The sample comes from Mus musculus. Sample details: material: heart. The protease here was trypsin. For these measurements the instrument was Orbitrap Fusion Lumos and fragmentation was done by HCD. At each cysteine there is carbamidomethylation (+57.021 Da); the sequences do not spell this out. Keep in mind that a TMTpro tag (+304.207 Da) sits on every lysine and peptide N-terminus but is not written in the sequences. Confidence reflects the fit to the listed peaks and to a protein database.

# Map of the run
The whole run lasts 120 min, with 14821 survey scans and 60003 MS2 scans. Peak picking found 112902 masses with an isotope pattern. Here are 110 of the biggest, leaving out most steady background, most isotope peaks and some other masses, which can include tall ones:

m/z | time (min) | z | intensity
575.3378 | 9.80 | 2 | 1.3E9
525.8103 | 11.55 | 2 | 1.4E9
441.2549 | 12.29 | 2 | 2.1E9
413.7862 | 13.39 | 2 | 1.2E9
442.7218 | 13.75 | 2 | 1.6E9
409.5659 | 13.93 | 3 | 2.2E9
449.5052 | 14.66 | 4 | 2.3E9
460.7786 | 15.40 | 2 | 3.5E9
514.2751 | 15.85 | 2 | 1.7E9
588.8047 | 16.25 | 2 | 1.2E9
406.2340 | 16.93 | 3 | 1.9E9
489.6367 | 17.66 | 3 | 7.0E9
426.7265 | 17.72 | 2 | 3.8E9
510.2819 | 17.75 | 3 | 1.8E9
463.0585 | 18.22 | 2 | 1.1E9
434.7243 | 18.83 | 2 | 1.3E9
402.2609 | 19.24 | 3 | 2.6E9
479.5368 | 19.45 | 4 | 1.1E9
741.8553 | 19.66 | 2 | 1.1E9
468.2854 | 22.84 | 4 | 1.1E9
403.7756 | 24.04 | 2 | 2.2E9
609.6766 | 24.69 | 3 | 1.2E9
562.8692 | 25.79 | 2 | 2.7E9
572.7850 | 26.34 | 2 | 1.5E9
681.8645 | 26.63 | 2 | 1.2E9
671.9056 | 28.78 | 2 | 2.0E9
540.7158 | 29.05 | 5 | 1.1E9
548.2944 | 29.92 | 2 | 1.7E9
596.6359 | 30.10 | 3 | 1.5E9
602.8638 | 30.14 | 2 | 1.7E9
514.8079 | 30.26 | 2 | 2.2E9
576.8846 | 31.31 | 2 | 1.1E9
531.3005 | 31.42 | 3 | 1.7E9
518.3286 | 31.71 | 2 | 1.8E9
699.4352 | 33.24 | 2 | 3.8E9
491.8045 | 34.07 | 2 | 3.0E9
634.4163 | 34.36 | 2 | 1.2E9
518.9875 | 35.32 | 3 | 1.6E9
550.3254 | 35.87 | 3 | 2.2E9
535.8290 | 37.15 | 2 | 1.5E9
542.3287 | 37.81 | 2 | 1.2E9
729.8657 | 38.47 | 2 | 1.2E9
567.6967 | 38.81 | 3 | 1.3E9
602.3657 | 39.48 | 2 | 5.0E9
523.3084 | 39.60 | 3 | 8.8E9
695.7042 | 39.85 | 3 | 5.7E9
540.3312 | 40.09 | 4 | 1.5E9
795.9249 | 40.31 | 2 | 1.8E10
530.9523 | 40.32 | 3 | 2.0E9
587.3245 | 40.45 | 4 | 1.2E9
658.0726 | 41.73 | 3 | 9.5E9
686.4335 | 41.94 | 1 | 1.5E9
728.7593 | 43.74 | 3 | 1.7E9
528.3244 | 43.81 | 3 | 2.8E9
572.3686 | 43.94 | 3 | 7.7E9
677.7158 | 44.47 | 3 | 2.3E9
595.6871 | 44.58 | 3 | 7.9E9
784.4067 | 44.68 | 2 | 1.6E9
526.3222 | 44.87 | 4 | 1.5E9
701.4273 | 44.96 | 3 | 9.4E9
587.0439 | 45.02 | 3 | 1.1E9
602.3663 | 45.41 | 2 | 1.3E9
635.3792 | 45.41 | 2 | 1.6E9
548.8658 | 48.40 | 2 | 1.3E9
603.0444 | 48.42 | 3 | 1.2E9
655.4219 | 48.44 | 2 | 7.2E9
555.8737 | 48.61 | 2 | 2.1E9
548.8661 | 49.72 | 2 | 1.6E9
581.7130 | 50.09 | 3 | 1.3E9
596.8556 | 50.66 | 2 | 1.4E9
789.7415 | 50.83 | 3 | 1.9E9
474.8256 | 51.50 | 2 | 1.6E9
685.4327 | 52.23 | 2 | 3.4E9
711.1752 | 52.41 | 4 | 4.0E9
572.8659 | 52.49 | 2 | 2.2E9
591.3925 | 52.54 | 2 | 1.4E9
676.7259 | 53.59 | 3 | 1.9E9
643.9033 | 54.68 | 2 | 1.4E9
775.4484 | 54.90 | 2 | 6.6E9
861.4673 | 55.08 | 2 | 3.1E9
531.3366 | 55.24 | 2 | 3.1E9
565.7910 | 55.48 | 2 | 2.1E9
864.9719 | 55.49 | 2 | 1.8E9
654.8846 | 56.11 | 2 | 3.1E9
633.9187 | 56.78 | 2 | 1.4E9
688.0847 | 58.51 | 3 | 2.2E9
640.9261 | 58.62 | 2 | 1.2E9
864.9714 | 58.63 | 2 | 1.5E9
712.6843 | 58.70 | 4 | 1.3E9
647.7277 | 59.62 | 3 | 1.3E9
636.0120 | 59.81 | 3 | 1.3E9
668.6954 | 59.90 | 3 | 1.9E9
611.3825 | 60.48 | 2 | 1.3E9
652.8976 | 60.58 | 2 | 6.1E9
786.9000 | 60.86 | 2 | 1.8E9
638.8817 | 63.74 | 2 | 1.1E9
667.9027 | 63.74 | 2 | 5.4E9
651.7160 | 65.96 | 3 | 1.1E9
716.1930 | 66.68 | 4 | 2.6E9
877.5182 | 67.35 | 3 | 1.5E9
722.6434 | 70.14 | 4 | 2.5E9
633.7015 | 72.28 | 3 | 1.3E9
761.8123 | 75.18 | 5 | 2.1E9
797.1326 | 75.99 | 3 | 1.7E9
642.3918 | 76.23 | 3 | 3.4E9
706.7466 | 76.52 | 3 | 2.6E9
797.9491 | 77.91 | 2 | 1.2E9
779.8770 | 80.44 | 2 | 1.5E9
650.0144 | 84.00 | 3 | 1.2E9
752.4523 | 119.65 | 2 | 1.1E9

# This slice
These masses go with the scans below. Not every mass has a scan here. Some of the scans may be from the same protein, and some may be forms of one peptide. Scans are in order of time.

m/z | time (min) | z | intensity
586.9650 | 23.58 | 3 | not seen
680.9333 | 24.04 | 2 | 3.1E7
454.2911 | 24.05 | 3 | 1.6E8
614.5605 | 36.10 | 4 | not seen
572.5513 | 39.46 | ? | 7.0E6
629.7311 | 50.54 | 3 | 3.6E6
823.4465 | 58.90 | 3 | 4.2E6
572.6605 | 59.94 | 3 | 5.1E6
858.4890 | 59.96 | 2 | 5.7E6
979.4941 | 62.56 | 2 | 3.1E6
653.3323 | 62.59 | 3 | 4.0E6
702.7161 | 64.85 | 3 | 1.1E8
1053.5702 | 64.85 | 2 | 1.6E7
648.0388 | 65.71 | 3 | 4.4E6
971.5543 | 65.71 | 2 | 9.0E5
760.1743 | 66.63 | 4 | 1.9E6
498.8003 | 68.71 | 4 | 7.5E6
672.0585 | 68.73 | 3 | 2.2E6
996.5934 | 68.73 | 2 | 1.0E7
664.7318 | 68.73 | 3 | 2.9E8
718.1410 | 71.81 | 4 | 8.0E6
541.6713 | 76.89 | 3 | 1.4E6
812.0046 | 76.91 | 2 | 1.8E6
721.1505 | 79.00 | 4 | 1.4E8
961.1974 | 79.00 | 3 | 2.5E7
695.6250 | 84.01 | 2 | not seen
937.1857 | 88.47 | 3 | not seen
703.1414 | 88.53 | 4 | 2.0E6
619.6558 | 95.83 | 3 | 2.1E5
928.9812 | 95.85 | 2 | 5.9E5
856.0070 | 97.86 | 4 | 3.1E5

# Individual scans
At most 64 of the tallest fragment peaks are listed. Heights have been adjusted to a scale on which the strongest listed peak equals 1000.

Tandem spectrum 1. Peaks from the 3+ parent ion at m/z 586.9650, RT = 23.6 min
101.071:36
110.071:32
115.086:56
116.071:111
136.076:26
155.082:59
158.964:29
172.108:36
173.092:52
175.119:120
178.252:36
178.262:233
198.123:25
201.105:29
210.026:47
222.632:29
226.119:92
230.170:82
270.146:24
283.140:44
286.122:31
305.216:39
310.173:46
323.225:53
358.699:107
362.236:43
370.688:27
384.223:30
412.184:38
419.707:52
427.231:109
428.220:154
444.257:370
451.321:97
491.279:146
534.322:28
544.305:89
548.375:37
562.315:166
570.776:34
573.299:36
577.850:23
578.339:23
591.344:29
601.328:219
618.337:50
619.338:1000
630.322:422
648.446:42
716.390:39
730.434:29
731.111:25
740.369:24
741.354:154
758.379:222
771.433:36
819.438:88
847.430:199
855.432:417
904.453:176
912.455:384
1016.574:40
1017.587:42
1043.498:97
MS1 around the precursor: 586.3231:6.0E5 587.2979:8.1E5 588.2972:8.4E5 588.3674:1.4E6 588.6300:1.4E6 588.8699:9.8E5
Marked peaks:
ion	m/z
b4	619.338
y6	630.322
y8	855.432
y9	912.455
y4	444.257
y7	758.379
b4-H2O	601.328
b6	847.430
b7	904.453
b3	562.315
y7-NH3	741.354
y8++	428.220
b2	491.279
y1	175.119
y4-NH3	427.231
y10	1043.498
int PQ	226.119
b3-H2O	544.305
a6	819.438
int GP	155.082
y8-NH3++	419.707
int GPQ	283.140
b1	362.236
whole tag	305.216
b5	716.390
int PQGE	412.184
y5	573.299
Q immonium	101.071
y11++	570.776
int GPM	286.122
y4++	222.632
a4	591.344
a3	534.322
y7-H2O++	370.688
int PQ-CO	198.123
y7-H2O	740.369
int P[+15.9949]GV	270.146
Sequence: GEAGPMGPQGEP[+15.9949]GVR
Est. probability: 0.75
From: Complement C1q and tumor necrosis factor-related protein 9 (C1qtnf9, Q4ZJN1), if the peptide is right

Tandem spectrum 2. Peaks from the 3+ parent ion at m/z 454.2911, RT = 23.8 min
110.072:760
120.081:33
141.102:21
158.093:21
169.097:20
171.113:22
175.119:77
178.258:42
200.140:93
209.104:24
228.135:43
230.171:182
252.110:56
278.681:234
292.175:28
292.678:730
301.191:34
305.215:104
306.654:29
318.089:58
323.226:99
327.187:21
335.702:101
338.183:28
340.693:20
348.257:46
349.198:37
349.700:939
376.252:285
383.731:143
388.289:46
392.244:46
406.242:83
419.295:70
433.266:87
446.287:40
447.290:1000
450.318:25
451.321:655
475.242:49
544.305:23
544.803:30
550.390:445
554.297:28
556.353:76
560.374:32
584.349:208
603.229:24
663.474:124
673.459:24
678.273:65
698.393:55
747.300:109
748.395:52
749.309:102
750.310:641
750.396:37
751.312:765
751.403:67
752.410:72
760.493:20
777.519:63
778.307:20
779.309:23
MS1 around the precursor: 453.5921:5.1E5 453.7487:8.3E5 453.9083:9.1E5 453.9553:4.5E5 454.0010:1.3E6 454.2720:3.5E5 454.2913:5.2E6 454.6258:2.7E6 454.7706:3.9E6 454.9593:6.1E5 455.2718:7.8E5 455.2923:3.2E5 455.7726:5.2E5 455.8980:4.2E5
Marked peaks:
ion	m/z
b2	447.290
b4++	349.700
H immonium	110.072
b3++	292.678
y1	451.321
y2	550.390
b1	376.252
b3	584.349
y3	663.474
whole tag	305.215
int NL-CO	200.140
b5++	406.242
a3	556.353
a2	419.295
y4	777.519
int HN	252.110
b4	698.393
a1	348.257
int NL	228.135
int AH	209.104
y4-NH3	760.493
b4-H2O++	340.693
Sequence: AAHNLVK
Est. probability: 0.99
From: ATP-dependent 6-phosphofructokinase, muscle type (Pfkm, P47857)

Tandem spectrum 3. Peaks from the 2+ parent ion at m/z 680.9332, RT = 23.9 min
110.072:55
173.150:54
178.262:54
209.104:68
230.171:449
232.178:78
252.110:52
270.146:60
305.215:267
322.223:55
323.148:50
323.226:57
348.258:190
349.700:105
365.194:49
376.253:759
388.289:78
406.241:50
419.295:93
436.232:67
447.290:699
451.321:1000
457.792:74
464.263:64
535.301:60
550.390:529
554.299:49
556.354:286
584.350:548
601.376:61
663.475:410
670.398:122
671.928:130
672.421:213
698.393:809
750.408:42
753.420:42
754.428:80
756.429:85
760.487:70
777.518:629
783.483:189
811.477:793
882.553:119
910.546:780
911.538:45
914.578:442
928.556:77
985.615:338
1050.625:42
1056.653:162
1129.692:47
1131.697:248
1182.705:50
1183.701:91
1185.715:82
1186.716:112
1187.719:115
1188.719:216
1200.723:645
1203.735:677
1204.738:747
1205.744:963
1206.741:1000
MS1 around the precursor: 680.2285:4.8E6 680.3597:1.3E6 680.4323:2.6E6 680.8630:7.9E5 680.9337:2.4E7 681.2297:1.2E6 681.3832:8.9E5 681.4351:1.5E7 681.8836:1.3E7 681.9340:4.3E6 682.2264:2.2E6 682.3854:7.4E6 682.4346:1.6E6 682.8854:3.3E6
Same neutral mass as scan 2, in a different charge state and at about the same time. Recurring here: that scan's b3, b4, b4++, b5++, y1, y2, y3 and y4.
Marked peaks:
ion	m/z
y1	451.321
b4	698.393
b5	811.477
b6	910.546
b1	376.253
b2	447.290
y4	777.518
b3	584.350
y2	550.390
y5	914.578
y3	663.475
y6	985.615
a3	556.354
whole tag	305.215
precursor-NH3++	672.421
a1	348.258
a5	783.483
precursor-H2O++	671.928
a4	670.398
a6	882.553
b4++	349.700
a2	419.295
y5++	457.792
y4-NH3	760.487
int AH	209.104
int AHNL	436.232
int HNLV	464.263
H immonium	110.072
int HN	252.110
int AHN	323.148
b5++	406.241
int HNL	365.194
Sequence: AAHNLVK
Est. probability: 0.99
From: ATP-dependent 6-phosphofructokinase, muscle type (Pfkm, P47857)

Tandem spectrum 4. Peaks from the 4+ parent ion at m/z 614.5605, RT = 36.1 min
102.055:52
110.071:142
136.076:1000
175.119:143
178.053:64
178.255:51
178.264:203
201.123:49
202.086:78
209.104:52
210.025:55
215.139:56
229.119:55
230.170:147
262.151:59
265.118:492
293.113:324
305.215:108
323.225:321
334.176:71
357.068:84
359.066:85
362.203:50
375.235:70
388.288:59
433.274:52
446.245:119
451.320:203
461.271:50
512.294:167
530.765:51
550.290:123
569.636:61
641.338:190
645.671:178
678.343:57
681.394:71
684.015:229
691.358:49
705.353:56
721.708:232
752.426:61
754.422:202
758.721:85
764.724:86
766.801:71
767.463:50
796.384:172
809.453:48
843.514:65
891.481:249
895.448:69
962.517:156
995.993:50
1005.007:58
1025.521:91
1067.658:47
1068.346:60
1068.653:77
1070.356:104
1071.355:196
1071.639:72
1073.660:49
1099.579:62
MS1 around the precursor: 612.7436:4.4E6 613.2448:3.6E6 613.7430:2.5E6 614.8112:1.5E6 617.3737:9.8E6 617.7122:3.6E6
Marked peaks:
ion	m/z
Y immonium	136.076
y7	891.481
y6	754.422
y5	641.338
y4	512.294
y8	962.517
y1	175.119
H immonium	110.071
y9++	550.290
y7++	446.245
whole tag	305.215
y3	375.235
y9	1099.579
y2	262.151
E immonium	102.055
Sequence: YEIDLDTSDHAHLEHISR
Est. probability: 0.99
From: ATP-dependent 6-phosphofructokinase, muscle type (Pfkm, P47857)

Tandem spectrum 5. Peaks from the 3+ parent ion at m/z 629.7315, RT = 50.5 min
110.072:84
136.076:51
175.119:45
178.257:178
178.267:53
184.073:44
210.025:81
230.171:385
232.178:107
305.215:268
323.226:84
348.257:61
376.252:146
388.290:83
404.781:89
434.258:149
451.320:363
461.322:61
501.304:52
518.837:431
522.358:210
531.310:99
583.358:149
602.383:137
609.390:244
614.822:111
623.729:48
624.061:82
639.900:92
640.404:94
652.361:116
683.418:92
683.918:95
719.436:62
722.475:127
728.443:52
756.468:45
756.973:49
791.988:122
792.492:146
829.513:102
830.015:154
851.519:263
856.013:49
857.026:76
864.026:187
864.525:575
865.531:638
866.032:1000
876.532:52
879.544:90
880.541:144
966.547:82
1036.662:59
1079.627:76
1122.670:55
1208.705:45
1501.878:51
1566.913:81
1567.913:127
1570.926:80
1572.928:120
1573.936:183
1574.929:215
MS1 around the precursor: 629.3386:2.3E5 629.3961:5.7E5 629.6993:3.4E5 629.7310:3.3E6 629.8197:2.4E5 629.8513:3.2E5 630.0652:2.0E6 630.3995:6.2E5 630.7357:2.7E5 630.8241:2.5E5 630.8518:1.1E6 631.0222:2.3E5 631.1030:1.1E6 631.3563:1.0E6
Marked peaks:
ion	m/z
b4++	518.837
y1	451.320
whole tag	305.215
y5	851.519
y3	609.390
y2	522.358
b5++	583.358
b1	376.252
y4	722.475
y7-H2O++	531.310
b7++ iso1	683.918
b6++ iso1	640.404
b7++	683.418
b6++	639.900
b2++	404.781
precursor-H2O+++ iso1	624.061
y6	966.547
y7	1079.627
a1	348.257
b3++	461.322
b4	1036.662
y8++ iso1	756.973
precursor-H2O+++	623.729
y8++	756.468
Sequence: AKLDELSAK
Est. probability: 0.99
From: Structural maintenance of chromosomes protein 3 (Smc3, Q9CW03)

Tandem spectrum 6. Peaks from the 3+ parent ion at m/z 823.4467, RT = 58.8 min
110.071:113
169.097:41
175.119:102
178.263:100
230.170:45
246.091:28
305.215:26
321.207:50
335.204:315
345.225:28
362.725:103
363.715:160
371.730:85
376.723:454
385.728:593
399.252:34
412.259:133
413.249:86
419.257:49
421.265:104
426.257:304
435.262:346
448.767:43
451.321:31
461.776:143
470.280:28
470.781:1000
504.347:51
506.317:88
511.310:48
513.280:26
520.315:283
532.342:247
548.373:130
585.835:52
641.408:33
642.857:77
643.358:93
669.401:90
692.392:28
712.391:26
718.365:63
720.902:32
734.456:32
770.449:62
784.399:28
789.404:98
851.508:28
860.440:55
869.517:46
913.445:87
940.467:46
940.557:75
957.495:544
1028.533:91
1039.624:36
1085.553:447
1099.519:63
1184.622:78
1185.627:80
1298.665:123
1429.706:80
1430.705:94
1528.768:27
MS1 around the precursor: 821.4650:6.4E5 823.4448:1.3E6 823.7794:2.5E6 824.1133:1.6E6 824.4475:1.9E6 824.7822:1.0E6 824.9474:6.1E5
Marked peaks:
ion	m/z
b7++	470.781
b5++	385.728
y10	957.495
b5-H2O++	376.723
y12	1085.553
b6++	435.262
b4++	335.204
b6-H2O++	426.257
b8++	520.315
b3	532.342
b7-H2O++	461.776
y14	1298.665
H immonium	110.071
y1	175.119
y8	789.404
y15 iso1	1430.705
b10++ iso1	643.358
y11	1028.533
b4	669.401
y15	1429.706
y13 iso1	1185.627
y13	1184.622
b10++	642.857
b7	940.557
y7	718.365
b5	770.449
y9	860.440
b9++	585.835
a3	504.347
b2	419.257
b8-H2O++	511.310
y10-NH3	940.467
b6	869.517
int AP	169.097
b8	1039.624
a4	641.408
b12++	720.902
y3	345.225
int MN	246.091
b11++	692.392
b6-H2O	851.508
y16	1528.768
b12-NH3++	712.391
y5-NH3	513.280
whole tag	305.215
Sequence: GGLHTVAVMNVGAPAAGMNAAVR
Est. probability: 0.99
From: ATP-dependent 6-phosphofructokinase, muscle type (Pfkm, P47857)

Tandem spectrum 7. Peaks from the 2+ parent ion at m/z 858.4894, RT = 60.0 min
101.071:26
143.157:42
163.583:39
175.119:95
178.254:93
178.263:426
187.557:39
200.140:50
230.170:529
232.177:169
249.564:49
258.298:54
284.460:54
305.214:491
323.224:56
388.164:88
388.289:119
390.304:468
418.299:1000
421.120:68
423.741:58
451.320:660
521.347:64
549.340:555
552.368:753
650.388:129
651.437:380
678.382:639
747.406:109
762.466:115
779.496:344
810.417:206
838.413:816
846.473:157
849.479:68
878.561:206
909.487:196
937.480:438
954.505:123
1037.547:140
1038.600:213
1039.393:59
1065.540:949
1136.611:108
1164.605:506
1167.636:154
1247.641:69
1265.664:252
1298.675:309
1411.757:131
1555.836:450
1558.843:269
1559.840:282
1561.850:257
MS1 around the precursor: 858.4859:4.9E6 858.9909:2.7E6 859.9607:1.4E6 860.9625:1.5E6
Marked peaks:
ion	m/z
b1	418.299
b6	1065.540
b4	838.413
y2	552.368
y1	451.320
b3	678.382
b2	549.340
b7	1164.605
whole tag	305.214
a1	390.304
b5	937.480
y3	651.437
y4	779.496
y8	1298.675
b8	1265.664
y6	1038.600
a4	810.417
y5	878.561
a5	909.487
y7	1167.636
a6	1037.547
a3	650.388
y4-NH3	762.466
a7	1136.611
int CVQ	388.164
b8-H2O	1247.641
int MEC	421.120
precursor-H2O++	849.479
a2	521.347
Q immonium	101.071
Sequence: LMECVQVTK
Est. probability: 0.99
From: ATP-dependent 6-phosphofructokinase, muscle type (Pfkm, P47857) (or a close relative)

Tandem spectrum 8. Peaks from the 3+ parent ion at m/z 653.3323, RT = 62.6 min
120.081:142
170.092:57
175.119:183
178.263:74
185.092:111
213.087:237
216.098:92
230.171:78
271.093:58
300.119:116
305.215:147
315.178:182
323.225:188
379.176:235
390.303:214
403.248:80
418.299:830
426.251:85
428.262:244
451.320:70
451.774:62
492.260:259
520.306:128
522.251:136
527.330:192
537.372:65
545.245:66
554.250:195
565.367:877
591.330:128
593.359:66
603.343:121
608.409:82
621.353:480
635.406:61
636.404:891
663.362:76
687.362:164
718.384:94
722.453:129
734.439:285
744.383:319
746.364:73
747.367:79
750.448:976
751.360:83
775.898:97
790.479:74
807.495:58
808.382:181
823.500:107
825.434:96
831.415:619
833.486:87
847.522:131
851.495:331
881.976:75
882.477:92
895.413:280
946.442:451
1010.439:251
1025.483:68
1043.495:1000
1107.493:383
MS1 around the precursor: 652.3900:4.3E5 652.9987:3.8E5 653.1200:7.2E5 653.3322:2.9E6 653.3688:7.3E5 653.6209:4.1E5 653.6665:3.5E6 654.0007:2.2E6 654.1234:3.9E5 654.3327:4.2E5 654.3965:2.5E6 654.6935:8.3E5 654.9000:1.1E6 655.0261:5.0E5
Marked peaks:
ion	m/z
y10-CH4SO	1043.495
b4	750.448
b3	636.404
b2	565.367
b1	418.299
y8-CH4SO	831.415
y9-CH4SO	946.442
y10	1107.493
b5	851.495
y7-CH4SO	744.383
y8	895.413
y4	492.260
y9	1010.439
y4-CH4SO	428.262
int PD	213.087
y3	379.176
a1	390.303
y10++	554.250
y5-CH4SO	527.330
y1	175.119
y3-CH4SO	315.178
y7	808.382
y6-CH4SO	687.362
whole tag	305.215
F immonium	120.081
y10-CH4SO++	522.251
a4	722.453
y5	591.330
int PDS	300.119
int PD-CO	185.092
a5	823.500
int NT	216.098
b5-H2O	833.486
y6	751.360
a3	608.409
y10-H2O++	545.245
a2	537.372
Sequence: IFANTPDSGCVLGM[+15.9949]R
Est. probability: 0.99
From: ATP-dependent 6-phosphofructokinase, muscle type (Pfkm, P47857)

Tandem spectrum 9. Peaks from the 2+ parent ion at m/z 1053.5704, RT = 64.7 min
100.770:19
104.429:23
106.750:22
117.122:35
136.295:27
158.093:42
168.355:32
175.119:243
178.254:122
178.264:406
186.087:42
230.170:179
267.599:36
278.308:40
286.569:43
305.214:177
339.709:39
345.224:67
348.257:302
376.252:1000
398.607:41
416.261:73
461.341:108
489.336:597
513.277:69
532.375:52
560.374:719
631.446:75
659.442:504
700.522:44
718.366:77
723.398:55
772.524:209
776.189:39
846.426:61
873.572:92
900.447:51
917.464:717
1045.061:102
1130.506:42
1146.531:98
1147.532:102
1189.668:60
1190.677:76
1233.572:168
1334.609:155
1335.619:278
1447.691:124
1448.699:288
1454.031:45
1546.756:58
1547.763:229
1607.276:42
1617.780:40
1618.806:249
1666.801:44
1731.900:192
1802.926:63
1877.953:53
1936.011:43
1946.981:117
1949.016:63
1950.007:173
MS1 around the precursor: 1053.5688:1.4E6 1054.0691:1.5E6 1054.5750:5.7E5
Marked peaks:
ion	m/z
b1	376.252
b3	560.374
y9	917.464
b2	489.336
b4	659.442
a1	348.257
y1	175.119
b5	772.524
whole tag	305.214
y13	1233.572
y14	1334.609
y15	1447.691
a2	461.341
precursor-NH3++	1045.061
y12 iso1	1147.532
y12	1146.531
b6	873.572
y7	718.366
b10 iso1	1190.677
a4	631.446
y4	416.261
y5-NH3	513.277
y3	345.224
y8	846.426
b10	1189.668
y16	1546.756
a3	532.375
y1-NH3	158.093
int QG	186.087
Sequence: AIAVLTSGGDAQGMNAAVR
Est. probability: 0.99
From: ATP-dependent 6-phosphofructokinase, muscle type (Pfkm, P47857)

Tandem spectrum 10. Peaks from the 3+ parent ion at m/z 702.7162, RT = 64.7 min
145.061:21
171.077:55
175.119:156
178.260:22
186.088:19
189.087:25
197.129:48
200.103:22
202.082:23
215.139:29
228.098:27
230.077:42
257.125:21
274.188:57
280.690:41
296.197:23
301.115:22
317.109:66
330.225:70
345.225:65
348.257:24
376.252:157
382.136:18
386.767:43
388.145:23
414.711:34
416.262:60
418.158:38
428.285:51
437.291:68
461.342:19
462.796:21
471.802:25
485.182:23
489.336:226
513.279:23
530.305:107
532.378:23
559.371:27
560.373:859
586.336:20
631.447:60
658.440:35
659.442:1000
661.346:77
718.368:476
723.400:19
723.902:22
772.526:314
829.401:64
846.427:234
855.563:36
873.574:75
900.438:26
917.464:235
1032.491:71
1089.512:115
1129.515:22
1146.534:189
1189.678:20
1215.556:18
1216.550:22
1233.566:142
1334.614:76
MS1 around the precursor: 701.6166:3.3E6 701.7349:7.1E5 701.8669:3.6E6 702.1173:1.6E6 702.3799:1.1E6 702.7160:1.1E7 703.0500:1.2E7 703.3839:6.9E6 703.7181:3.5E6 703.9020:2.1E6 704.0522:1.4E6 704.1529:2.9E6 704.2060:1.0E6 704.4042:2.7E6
The same neutral mass as scan 9, in a different charge state and at about the same time. The peaks in common include that scan's y3, y4, y7, y8, y9, y12, y13 and y14.
Marked peaks:
ion	m/z
b4	659.442
b3	560.373
y7	718.368
b5	772.526
y9	917.464
y8	846.427
b2	489.336
y12	1146.534
b1	376.252
y1	175.119
y13	1233.566
y11	1089.512
y5	530.305
y6	661.346
y14	1334.614
b6	873.574
y10	1032.491
int SGGD	317.109
y3	345.225
y8-NH3	829.401
y4	416.262
a4	631.447
y2	274.188
int TS-H2O	171.077
int LT-H2O	197.129
int GGD	230.077
b6-H2O	855.563
int LT	215.139
y9-NH3	900.438
int TS	189.087
a1	348.257
int SGG	202.082
y5-NH3	513.279
a3	532.378
y13-NH3	1216.550
int GGDA	301.115
y12-NH3	1129.515
int AQ	200.103
int SG	145.061
int AQG	257.125
b10	1189.678
a2	461.342
int QG	186.088
y13-H2O	1215.556
Sequence: AIAVLTSGGDAQGMNAAVR
Est. probability: 0.99
From: ATP-dependent 6-phosphofructokinase, muscle type (Pfkm, P47857)

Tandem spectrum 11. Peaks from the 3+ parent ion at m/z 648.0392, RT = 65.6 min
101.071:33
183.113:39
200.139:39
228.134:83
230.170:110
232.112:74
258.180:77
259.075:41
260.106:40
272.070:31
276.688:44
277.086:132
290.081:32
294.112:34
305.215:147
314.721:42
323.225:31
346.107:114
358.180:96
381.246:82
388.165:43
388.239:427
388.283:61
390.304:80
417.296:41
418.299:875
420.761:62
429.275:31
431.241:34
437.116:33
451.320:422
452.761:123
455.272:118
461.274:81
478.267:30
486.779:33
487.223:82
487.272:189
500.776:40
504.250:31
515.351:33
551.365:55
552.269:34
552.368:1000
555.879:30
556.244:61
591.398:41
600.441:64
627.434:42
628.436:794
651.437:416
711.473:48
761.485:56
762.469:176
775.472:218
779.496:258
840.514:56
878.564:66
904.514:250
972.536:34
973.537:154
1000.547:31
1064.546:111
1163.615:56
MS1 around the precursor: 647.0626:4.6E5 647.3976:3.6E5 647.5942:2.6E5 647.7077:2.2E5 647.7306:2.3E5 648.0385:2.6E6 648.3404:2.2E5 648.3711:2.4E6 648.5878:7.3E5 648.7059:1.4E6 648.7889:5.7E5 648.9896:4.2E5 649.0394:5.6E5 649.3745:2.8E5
Compared with scan 7, the neutral mass is about 226.13 Da heavier. Shared peaks include scan 7's b1, y1, y2, y3, y4 and y5. Shifted by that mass: that scan's b2 to 775.472 (b4 here), b3 to 904.514 (b5 here), b4 to 1064.546 (b6 here), b5 to 1163.615 (b7 here).
Marked peaks:
ion	m/z
y2	552.368
b1	418.299
b3	628.436
y1	451.320
y3	651.437
y4	779.496
b5	904.514
b4	775.472
y4-NH3	762.469
whole tag	305.215
int M[+15.9949]E	277.086
b6	1064.546
int PLM[+15.9949]	358.180
int VQ	228.134
y4-H2O++	381.246
int PLM[+15.9949]E	487.223
a1	390.304
int CV-CO	232.112
y5	878.564
a3	600.441
y4-H2O	761.485
b5-CH4SO	840.514
b7	1163.615
b4-CH4SO	711.473
y2++	276.688
int CVQ	388.165
int M[+15.9949]E-H2O	259.075
int CV	260.106
int VQ-CO	200.139
b2	515.351
Q immonium	101.071
int M[+15.9949]EC	437.116
int EC	290.081
int EC-H2O	272.070
b6-CH4SO	1000.547
Sequence: LPLM[+15.9949]ECVQVTK
Est. probability: 0.99
From: ATP-dependent 6-phosphofructokinase, muscle type (Pfkm, P47857) (or a close relative)

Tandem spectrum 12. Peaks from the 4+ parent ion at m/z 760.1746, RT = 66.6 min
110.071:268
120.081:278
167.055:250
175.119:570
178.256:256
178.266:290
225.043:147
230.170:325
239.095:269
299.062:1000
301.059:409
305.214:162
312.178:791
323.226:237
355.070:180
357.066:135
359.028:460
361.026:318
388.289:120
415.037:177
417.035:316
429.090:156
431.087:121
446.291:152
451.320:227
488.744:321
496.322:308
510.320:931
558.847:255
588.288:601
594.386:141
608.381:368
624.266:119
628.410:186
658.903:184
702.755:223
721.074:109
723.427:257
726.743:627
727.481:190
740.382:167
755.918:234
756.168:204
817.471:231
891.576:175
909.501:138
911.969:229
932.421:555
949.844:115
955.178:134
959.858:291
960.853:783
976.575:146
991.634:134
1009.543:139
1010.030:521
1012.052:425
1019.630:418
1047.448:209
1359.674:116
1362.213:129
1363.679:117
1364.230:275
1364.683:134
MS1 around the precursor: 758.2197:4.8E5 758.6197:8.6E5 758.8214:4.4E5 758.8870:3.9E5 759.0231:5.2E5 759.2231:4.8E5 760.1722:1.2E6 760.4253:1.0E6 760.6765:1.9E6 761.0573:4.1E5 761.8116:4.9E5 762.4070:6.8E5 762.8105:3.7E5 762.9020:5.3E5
Marked peaks:
ion	m/z
b6++	510.320
y2	312.178
y4	588.288
y1	175.119
y7	932.421
y14++	1010.030
b6	1019.630
b8++	608.381
F immonium	120.081
H immonium	110.071
b10++	723.427
b7++	558.847
b3++	323.226
precursor-NH3++++	755.918
b16+++	817.471
y12++	911.969
b13+++	702.755
y8	1047.448
precursor-NH3++++ iso1	756.168
b4-NH3	727.481
b3-NH3	628.410
b9++	658.903
b5	891.576
y9++	740.382
whole tag	305.214
b5++	446.291
b18+++	909.501
a6	991.634
Sequence: RALVFQPVTELKDQTDFEHR
Est. probability: 0.99
From: ATP-dependent 6-phosphofructokinase, muscle type (Pfkm, P47857)

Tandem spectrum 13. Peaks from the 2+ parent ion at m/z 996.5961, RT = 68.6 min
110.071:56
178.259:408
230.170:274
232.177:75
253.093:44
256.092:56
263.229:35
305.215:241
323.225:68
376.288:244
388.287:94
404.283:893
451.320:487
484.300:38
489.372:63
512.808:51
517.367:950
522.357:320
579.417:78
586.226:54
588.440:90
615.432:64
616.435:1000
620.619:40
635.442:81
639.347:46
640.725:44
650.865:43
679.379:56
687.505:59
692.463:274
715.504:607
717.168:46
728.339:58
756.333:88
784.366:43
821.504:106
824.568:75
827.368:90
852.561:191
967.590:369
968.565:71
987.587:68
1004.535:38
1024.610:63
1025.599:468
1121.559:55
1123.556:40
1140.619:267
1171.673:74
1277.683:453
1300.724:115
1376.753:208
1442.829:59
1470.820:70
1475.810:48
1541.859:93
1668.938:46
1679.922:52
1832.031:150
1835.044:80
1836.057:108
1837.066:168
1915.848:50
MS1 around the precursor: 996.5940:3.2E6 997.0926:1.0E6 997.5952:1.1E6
Marked peaks:
ion	m/z
b3	616.435
b2	517.367
b1	404.283
b4	715.504
y1	451.320
y7	1025.599
y9	1277.683
b6	967.590
y2	522.357
y4	692.463
y8	1140.619
a1	376.288
whole tag	305.215
y10	1376.753
b5	852.561
b9	1300.724
y5	821.504
b12	1541.859
a3	588.440
y3	635.442
a5	824.568
b8	1171.673
y6	968.565
b11	1470.820
precursor-H2O++	987.587
b7	1024.610
a2	489.372
a4	687.505
a11	1442.829
b10++	679.379
H immonium	110.071
b7++	512.808
y11	1475.810
y9++	639.347
int HD	253.093
b9++	650.865
b6++	484.300
Sequence: VLVVHDGFEGLAK
Est. probability: 0.99
From: ATP-dependent 6-phosphofructokinase, muscle type (Pfkm, P47857)

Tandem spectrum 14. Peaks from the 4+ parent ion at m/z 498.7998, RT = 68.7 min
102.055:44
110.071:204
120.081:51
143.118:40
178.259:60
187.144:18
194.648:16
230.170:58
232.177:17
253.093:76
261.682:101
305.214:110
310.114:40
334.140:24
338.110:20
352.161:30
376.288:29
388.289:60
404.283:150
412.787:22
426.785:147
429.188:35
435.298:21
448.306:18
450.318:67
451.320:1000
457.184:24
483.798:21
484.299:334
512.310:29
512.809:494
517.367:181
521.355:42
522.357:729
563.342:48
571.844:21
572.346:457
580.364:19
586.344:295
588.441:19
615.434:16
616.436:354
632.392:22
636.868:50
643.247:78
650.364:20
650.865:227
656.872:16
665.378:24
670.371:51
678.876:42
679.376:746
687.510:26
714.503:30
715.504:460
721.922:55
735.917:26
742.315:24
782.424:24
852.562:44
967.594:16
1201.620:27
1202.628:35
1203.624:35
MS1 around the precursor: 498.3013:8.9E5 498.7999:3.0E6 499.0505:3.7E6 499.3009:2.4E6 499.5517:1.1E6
The same neutral mass as scan 13, at another charge and at about the same time. Recurring here: that scan's b5, b6, b6++, b7++, b9++, b10++, y1 and y2.
Marked peaks:
ion	m/z
y1	451.320
b10++	679.376
y2	522.357
b7++	512.809
b4	715.504
b3	616.436
b6++	484.299
b8++	586.344
b9++	650.865
H immonium	110.071
b2	517.367
b1	404.283
b5++	426.785
whole tag	305.214
y2++	261.682
int HD	253.093
F immonium	120.081
b10-H2O++	670.371
E immonium	102.055
b5	852.562
int HDG	310.114
int VHD	352.161
a1	376.288
b11++	735.917
a4	687.510
int GFE	334.140
int HDGF	457.184
a3	588.441
b6	967.594
Sequence: VLVVHDGFEGLAK
Est. probability: 0.99
From: ATP-dependent 6-phosphofructokinase, muscle type (Pfkm, P47857)

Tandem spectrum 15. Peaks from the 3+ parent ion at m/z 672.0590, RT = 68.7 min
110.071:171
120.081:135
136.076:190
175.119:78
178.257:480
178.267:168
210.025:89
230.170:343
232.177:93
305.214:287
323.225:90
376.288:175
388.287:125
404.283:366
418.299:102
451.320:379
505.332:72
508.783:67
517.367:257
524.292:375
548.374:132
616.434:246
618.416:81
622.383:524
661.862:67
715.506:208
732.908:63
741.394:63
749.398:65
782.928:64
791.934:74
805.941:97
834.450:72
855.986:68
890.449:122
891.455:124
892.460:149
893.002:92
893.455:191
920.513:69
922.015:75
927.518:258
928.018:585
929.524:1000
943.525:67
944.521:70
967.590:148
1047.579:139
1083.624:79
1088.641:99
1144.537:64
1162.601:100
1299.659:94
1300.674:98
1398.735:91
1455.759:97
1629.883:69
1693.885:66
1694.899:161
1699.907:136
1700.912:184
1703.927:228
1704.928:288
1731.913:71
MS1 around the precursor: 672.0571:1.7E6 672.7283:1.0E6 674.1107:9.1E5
Against scan 13, this peptide measures about 21.98 Da heavier. Shared peaks include that scan's b1, b2, b3, b4, b6 and y1. Shifted by that mass, divided by the ion's charge: scan 13's b9++ to 661.862, y7 to 1047.579, y8 to 1162.601, y9 to 1299.659, y10 to 1398.735.
Marked peaks:
ion	m/z
y1	451.320
y7++	524.292
b1	404.283
whole tag	305.214
b2	517.367
b3	616.434
b4	715.506
a1	376.288
H immonium	110.071
b6	967.590
y7	1047.579
F immonium	120.081
y8	1162.601
y9 iso1	1300.674
y12++	805.941
y9	1299.659
y10	1398.735
y3-NH3	618.416
y2-NH3	505.332
b9++	661.862
y11++	749.398
Sequence: VLVVHDGFEGLAK plus a sodium ion in place of a proton (+21.982 Da), site not determined
Est. probability: 0.90
From: ATP-dependent 6-phosphofructokinase, muscle type (Pfkm, P47857)

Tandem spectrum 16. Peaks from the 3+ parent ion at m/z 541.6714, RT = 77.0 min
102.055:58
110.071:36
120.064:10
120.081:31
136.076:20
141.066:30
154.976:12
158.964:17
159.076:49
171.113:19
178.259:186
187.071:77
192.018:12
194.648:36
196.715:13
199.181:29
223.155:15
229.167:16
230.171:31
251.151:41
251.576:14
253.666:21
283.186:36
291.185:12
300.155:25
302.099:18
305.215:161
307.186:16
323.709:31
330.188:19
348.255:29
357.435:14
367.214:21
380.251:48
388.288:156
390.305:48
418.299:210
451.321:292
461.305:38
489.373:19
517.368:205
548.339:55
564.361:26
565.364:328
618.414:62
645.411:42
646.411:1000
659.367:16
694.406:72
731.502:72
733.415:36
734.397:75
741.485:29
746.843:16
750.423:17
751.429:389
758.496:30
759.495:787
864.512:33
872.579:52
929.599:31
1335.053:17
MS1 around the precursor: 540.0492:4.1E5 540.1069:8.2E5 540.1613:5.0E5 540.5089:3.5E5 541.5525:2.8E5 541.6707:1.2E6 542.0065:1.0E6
Marked peaks:
ion	m/z
b3	646.411
b4	759.495
y4	751.429
y2	565.364
y1	451.321
b1	418.299
b2	517.368
whole tag	305.215
int GE	187.071
y4-NH3	734.397
a4	731.502
y3	694.406
a3	618.414
E immonium	102.055
y2-NH3	548.339
b5	872.579
int GE-CO	159.076
a1	390.305
y4-H2O	733.415
y2++	283.186
y5	864.512
b6	929.599
b4-H2O	741.485
int IGE	300.155
y4-H2O++	367.214
a2	489.373
int IG	171.113
Sequence: LVELIGENK
Est. probability: 0.99
From: Guanylate-binding protein 6 (Gbp6, A0A0G2JDV3)

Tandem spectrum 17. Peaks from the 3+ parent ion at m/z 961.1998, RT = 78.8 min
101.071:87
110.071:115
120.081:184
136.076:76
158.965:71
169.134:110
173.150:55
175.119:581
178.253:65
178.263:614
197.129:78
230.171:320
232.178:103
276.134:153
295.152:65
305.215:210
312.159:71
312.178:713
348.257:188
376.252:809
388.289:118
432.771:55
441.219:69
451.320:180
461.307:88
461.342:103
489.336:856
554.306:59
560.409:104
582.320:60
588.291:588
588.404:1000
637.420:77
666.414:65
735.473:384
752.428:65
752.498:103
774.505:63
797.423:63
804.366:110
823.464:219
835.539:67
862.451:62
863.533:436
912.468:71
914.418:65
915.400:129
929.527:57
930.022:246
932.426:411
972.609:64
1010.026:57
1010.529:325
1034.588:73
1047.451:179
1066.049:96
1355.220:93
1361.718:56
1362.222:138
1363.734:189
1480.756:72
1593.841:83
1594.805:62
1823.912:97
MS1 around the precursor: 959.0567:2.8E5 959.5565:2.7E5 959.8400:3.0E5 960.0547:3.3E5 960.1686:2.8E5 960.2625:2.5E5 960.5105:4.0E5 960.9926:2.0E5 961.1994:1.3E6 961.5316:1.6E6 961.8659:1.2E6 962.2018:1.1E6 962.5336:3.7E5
Compared with scan 12, this peptide measures about 156.09 Da lighter. Shared peaks include scan 12's y1, y2, y4, y7, y8 and y14++. Moved by the same mass: that scan's b5 to 735.473 (b4 here), b6 to 863.533 (b5 here).
Marked peaks:
ion	m/z
b3	588.404
b2	489.336
b1	376.252
y2	312.178
y4	588.291
y1	175.119
b5	863.533
y7	932.426
b4	735.473
whole tag	305.215
a1	348.257
F immonium	120.081
y8	1047.451
int FQ	276.134
y7-NH3	915.400
H immonium	110.071
y6	804.366
int PV-CO	169.134
a3	560.409
a2	461.342
Q immonium	101.071
int PV	197.129
y3	441.219
a5	835.539
y7-H2O	914.418
y2-NH3	295.152
int PVTELK	972.609
y14++	1010.026
Sequence: ALVFQPVTELKDQTDFEHR
Est. probability: 0.99
From: ATP-dependent 6-phosphofructokinase, muscle type (Pfkm, P47857)

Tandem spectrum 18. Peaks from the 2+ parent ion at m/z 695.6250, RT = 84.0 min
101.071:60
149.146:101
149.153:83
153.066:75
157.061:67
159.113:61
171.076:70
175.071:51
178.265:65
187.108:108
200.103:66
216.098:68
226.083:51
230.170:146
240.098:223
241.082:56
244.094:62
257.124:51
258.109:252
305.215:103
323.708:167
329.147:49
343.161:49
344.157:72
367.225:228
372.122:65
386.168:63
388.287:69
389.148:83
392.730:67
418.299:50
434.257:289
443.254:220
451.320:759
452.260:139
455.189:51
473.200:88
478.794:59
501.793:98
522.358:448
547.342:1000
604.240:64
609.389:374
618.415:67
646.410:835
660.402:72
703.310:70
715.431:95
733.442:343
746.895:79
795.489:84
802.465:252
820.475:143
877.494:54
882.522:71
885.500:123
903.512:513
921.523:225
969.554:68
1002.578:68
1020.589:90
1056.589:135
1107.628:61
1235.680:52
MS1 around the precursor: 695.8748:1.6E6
Marked peaks: none made
Sequence: no peptide assigned
A peptide near this m/z would explain some peaks: ELVSSTVSGAQEMVSSSVSSAK, 4+, precursor 695.37. Ions: y1 451.320, y2 522.358, b2 547.342, y3 609.389, b3 646.410, b4 733.442, y5 795.489, b5 820.475, y6 882.522, b6 921.523, y7 969.554, b7 1020.589, y8 1056.589, b8 1107.628, b10 1235.680

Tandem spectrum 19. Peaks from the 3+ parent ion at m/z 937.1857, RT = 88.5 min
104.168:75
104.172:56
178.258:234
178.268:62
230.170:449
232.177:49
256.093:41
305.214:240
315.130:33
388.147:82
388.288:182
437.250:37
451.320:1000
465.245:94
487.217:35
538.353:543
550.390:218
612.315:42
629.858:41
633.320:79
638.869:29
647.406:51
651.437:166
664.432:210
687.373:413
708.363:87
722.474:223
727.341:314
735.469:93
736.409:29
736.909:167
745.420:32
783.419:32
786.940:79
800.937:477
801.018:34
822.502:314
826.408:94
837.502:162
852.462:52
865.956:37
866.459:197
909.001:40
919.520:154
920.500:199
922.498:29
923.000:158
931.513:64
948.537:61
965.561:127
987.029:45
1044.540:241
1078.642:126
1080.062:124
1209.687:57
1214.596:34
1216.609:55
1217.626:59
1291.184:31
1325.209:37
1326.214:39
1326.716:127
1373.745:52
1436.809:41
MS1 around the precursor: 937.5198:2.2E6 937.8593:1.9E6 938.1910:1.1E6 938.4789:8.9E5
Marked peaks:
ion	m/z
y1	451.320
y2	538.353
b8++	800.937
b6++	687.373
b3	727.341
b12++	1044.540
whole tag	305.214
y4	722.474
b9++	866.459
b7++	736.909
y3	651.437
y5	837.502
b10++	923.000
y6	965.561
y7	1078.642
b13++	1080.062
b1	465.245
b4	826.408
precursor-NH3+++	931.513
y6-NH3	948.537
y8	1209.687
b6	1373.745
int DVK	647.406
b11++	987.029
b2	612.315
y10	1436.809
b5++	629.858
a1	437.250
int QDA	315.130
Sequence: CFDVKDVQMLQDAISK
Est. probability: 0.99
From: Hsp90 co-chaperone Cdc37 (Cdc37, Q61081)

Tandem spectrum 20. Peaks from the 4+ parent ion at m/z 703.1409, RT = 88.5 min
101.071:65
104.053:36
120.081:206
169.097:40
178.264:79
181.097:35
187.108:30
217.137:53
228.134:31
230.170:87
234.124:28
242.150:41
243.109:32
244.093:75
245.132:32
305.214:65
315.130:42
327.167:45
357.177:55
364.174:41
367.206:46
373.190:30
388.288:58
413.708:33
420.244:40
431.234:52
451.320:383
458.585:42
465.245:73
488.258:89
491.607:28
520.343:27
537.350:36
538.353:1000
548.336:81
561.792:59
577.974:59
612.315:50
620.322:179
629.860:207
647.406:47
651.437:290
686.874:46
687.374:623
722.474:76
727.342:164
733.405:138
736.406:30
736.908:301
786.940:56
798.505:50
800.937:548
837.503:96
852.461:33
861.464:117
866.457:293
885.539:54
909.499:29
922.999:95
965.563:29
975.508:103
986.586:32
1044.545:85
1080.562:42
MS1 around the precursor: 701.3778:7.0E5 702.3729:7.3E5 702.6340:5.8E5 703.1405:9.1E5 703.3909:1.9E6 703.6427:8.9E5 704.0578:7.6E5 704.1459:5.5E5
Same neutral mass as scan 19, at another charge and at about the same time. Recurring here: scan 19's b10++, b12++, y1, y2, y3, y4, y5 and y6.
Marked peaks:
ion	m/z
y2	538.353
b6++	687.374
b8++	800.937
y1	451.320
b7++	736.908
b9++	866.457
y3	651.437
b5++	629.860
F immonium	120.081
b3	727.342
y5	837.503
b10++	922.999
b12++	1044.545
int KD	548.336
y4	722.474
int QD	244.093
b1	465.245
Q immonium	101.071
whole tag	305.214
int LQD	357.177
int ML-CO	217.137
b2	612.315
int DVK	647.406
int QDA	315.130
int LQ	242.150
M immonium	104.053
int ML	245.132
int VQ	228.134
int QML	373.190
y6	965.563
y2-H2O	520.343
Sequence: CFDVKDVQMLQDAISK
Est. probability: 0.99
From: Hsp90 co-chaperone Cdc37 (Cdc37, Q61081)

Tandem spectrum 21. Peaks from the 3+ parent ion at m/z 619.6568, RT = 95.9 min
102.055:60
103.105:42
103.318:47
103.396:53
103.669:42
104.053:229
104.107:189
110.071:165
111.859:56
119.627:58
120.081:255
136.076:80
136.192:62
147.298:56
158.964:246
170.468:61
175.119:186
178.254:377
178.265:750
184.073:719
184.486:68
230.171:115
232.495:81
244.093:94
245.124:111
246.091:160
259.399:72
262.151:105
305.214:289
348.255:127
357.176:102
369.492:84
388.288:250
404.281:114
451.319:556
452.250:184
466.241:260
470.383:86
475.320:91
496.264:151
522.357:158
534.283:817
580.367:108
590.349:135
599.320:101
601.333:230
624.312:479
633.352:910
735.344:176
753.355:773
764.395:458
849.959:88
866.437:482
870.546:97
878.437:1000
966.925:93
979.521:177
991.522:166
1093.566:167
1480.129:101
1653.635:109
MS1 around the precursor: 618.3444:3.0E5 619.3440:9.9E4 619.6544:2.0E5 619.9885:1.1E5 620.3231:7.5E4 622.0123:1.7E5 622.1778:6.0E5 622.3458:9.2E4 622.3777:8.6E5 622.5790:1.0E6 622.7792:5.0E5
Marked peaks:
ion	m/z
b5	878.437
b3	633.352
b2	534.283
y7	753.355
y8	866.437
y6	624.312
b4	764.395
whole tag	305.214
y4	466.241
F immonium	120.081
M immonium	104.053
y1	175.119
y9	979.521
y7-H2O	735.344
y10	1093.566
b6	991.522
int MN	246.091
y2-NH3	245.124
y2	262.151
E immonium	102.055
Sequence: NDVMNLLESAGFSR
Est. probability: 0.99
From: Structural maintenance of chromosomes protein 3 (Smc3, Q9CW03)

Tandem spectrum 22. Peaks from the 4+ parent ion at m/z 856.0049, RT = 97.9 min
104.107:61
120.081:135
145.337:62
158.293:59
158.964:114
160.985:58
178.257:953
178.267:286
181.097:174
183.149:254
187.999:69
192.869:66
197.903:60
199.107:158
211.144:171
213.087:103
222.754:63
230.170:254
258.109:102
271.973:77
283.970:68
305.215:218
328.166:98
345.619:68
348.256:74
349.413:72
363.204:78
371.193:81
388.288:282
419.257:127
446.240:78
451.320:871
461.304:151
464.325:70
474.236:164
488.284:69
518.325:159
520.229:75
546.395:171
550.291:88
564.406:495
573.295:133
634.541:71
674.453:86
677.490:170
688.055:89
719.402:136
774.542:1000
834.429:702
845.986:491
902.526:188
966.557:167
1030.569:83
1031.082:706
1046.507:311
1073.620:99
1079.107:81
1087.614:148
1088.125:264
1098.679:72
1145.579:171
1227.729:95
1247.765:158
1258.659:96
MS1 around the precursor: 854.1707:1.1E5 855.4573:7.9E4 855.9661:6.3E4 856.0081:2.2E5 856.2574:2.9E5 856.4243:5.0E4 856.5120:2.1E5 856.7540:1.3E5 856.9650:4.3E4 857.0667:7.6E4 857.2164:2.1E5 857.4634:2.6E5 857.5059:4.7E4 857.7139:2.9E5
Marked peaks:
ion	m/z
y4	774.542
y1	451.320
b13++	1031.082
b5	834.429
y2	564.406
b10++	845.986
b7	1046.507
b14++ iso1	1088.125
int IP-CO	183.149
whole tag	305.215
b11++	902.526
int PT-H2O	181.097
b8	1145.579
y2-H2O	546.395
int IP	211.144
y3	677.490
b12++	966.557
int PTFQ	474.236
b2	518.325
int PT	199.107
y8	1247.765
b14++	1087.614
b4	719.402
F immonium	120.081
b1	419.257
int DP	213.087
int QE	258.109
b9	1258.659
int KLQ	674.453
b14-NH3++	1079.107
int LQE	371.193
Sequence: NVSNDPDVIKLQEIPTFQPLLK
Est. probability: 0.99
From: BLOC-1-related complex subunit 5 (Borcs5, Q9D920)

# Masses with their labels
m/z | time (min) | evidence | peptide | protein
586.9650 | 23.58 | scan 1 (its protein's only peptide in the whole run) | GEAGPMGPQGEP[+15.9949]GVR (uncertain) | C1qtnf9, if the peptide is right (rests on one peptide)
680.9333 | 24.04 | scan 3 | AAHNLVK | Pfkm
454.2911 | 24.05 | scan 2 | AAHNLVK | Pfkm
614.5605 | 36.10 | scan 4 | YEIDLDTSDHAHLEHISR | Pfkm
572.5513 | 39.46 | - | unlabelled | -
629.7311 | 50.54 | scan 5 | AKLDELSAK | Smc3
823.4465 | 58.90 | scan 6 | GGLHTVAVMNVGAPAAGMNAAVR | Pfkm
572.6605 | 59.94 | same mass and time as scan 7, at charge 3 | LMECVQVTK | Pfkm (or a close relative)
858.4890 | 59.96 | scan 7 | LMECVQVTK | Pfkm (or a close relative)
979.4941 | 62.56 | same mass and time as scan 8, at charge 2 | IFANTPDSGCVLGM[+15.9949]R | Pfkm
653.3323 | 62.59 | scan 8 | IFANTPDSGCVLGM[+15.9949]R | Pfkm
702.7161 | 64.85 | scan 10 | AIAVLTSGGDAQGMNAAVR | Pfkm
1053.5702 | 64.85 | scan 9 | AIAVLTSGGDAQGMNAAVR | Pfkm
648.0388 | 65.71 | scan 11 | LPLM[+15.9949]ECVQVTK | Pfkm (or a close relative)
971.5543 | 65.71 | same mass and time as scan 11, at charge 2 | LPLM[+15.9949]ECVQVTK | Pfkm (or a close relative)
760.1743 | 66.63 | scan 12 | RALVFQPVTELKDQTDFEHR | Pfkm
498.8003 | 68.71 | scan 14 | VLVVHDGFEGLAK | Pfkm
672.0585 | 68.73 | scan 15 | VLVVHDGFEGLAK plus a sodium ion in place of a proton (+21.982 Da), site not determined | Pfkm
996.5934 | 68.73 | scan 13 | VLVVHDGFEGLAK | Pfkm
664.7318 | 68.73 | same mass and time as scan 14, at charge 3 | VLVVHDGFEGLAK | Pfkm
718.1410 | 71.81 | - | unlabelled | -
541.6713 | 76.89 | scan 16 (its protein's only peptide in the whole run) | LVELIGENK | Gbp6 (rests on one peptide)
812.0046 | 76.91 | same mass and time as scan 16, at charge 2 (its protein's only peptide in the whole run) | LVELIGENK | Gbp6 (rests on one peptide)
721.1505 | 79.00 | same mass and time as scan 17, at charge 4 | ALVFQPVTELKDQTDFEHR | Pfkm
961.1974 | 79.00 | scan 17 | ALVFQPVTELKDQTDFEHR | Pfkm
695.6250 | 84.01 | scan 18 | unlabelled | -
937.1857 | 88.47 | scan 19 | CFDVKDVQMLQDAISK | Cdc37
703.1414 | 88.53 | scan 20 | CFDVKDVQMLQDAISK | Cdc37
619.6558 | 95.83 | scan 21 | NDVMNLLESAGFSR | Smc3
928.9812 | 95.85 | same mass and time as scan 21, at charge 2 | NDVMNLLESAGFSR | Smc3
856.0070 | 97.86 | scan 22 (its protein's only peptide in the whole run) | NVSNDPDVIKLQEIPTFQPLLK | Borcs5 (rests on one peptide)

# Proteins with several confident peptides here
- Scans 2, 3, 4, 6, 7, 8, 9, 10, 11, 12, 13, 14, 15 and 17: 10 peptides of ATP-dependent 6-phosphofructokinase, muscle type (Pfkm, P47857). These scans cover residues 17-35, 101-107, 346-356, 398-420, 433-445, 700-714, 716-735 and 755-772 of its 780 residues. 2 of the peptides could also come from a close relative.
- Scans 5 and 21: 2 peptides of Structural maintenance of chromosomes protein 3 (Smc3, Q9CW03). These scans cover residues 119-132 and 237-245 of its 1217 residues.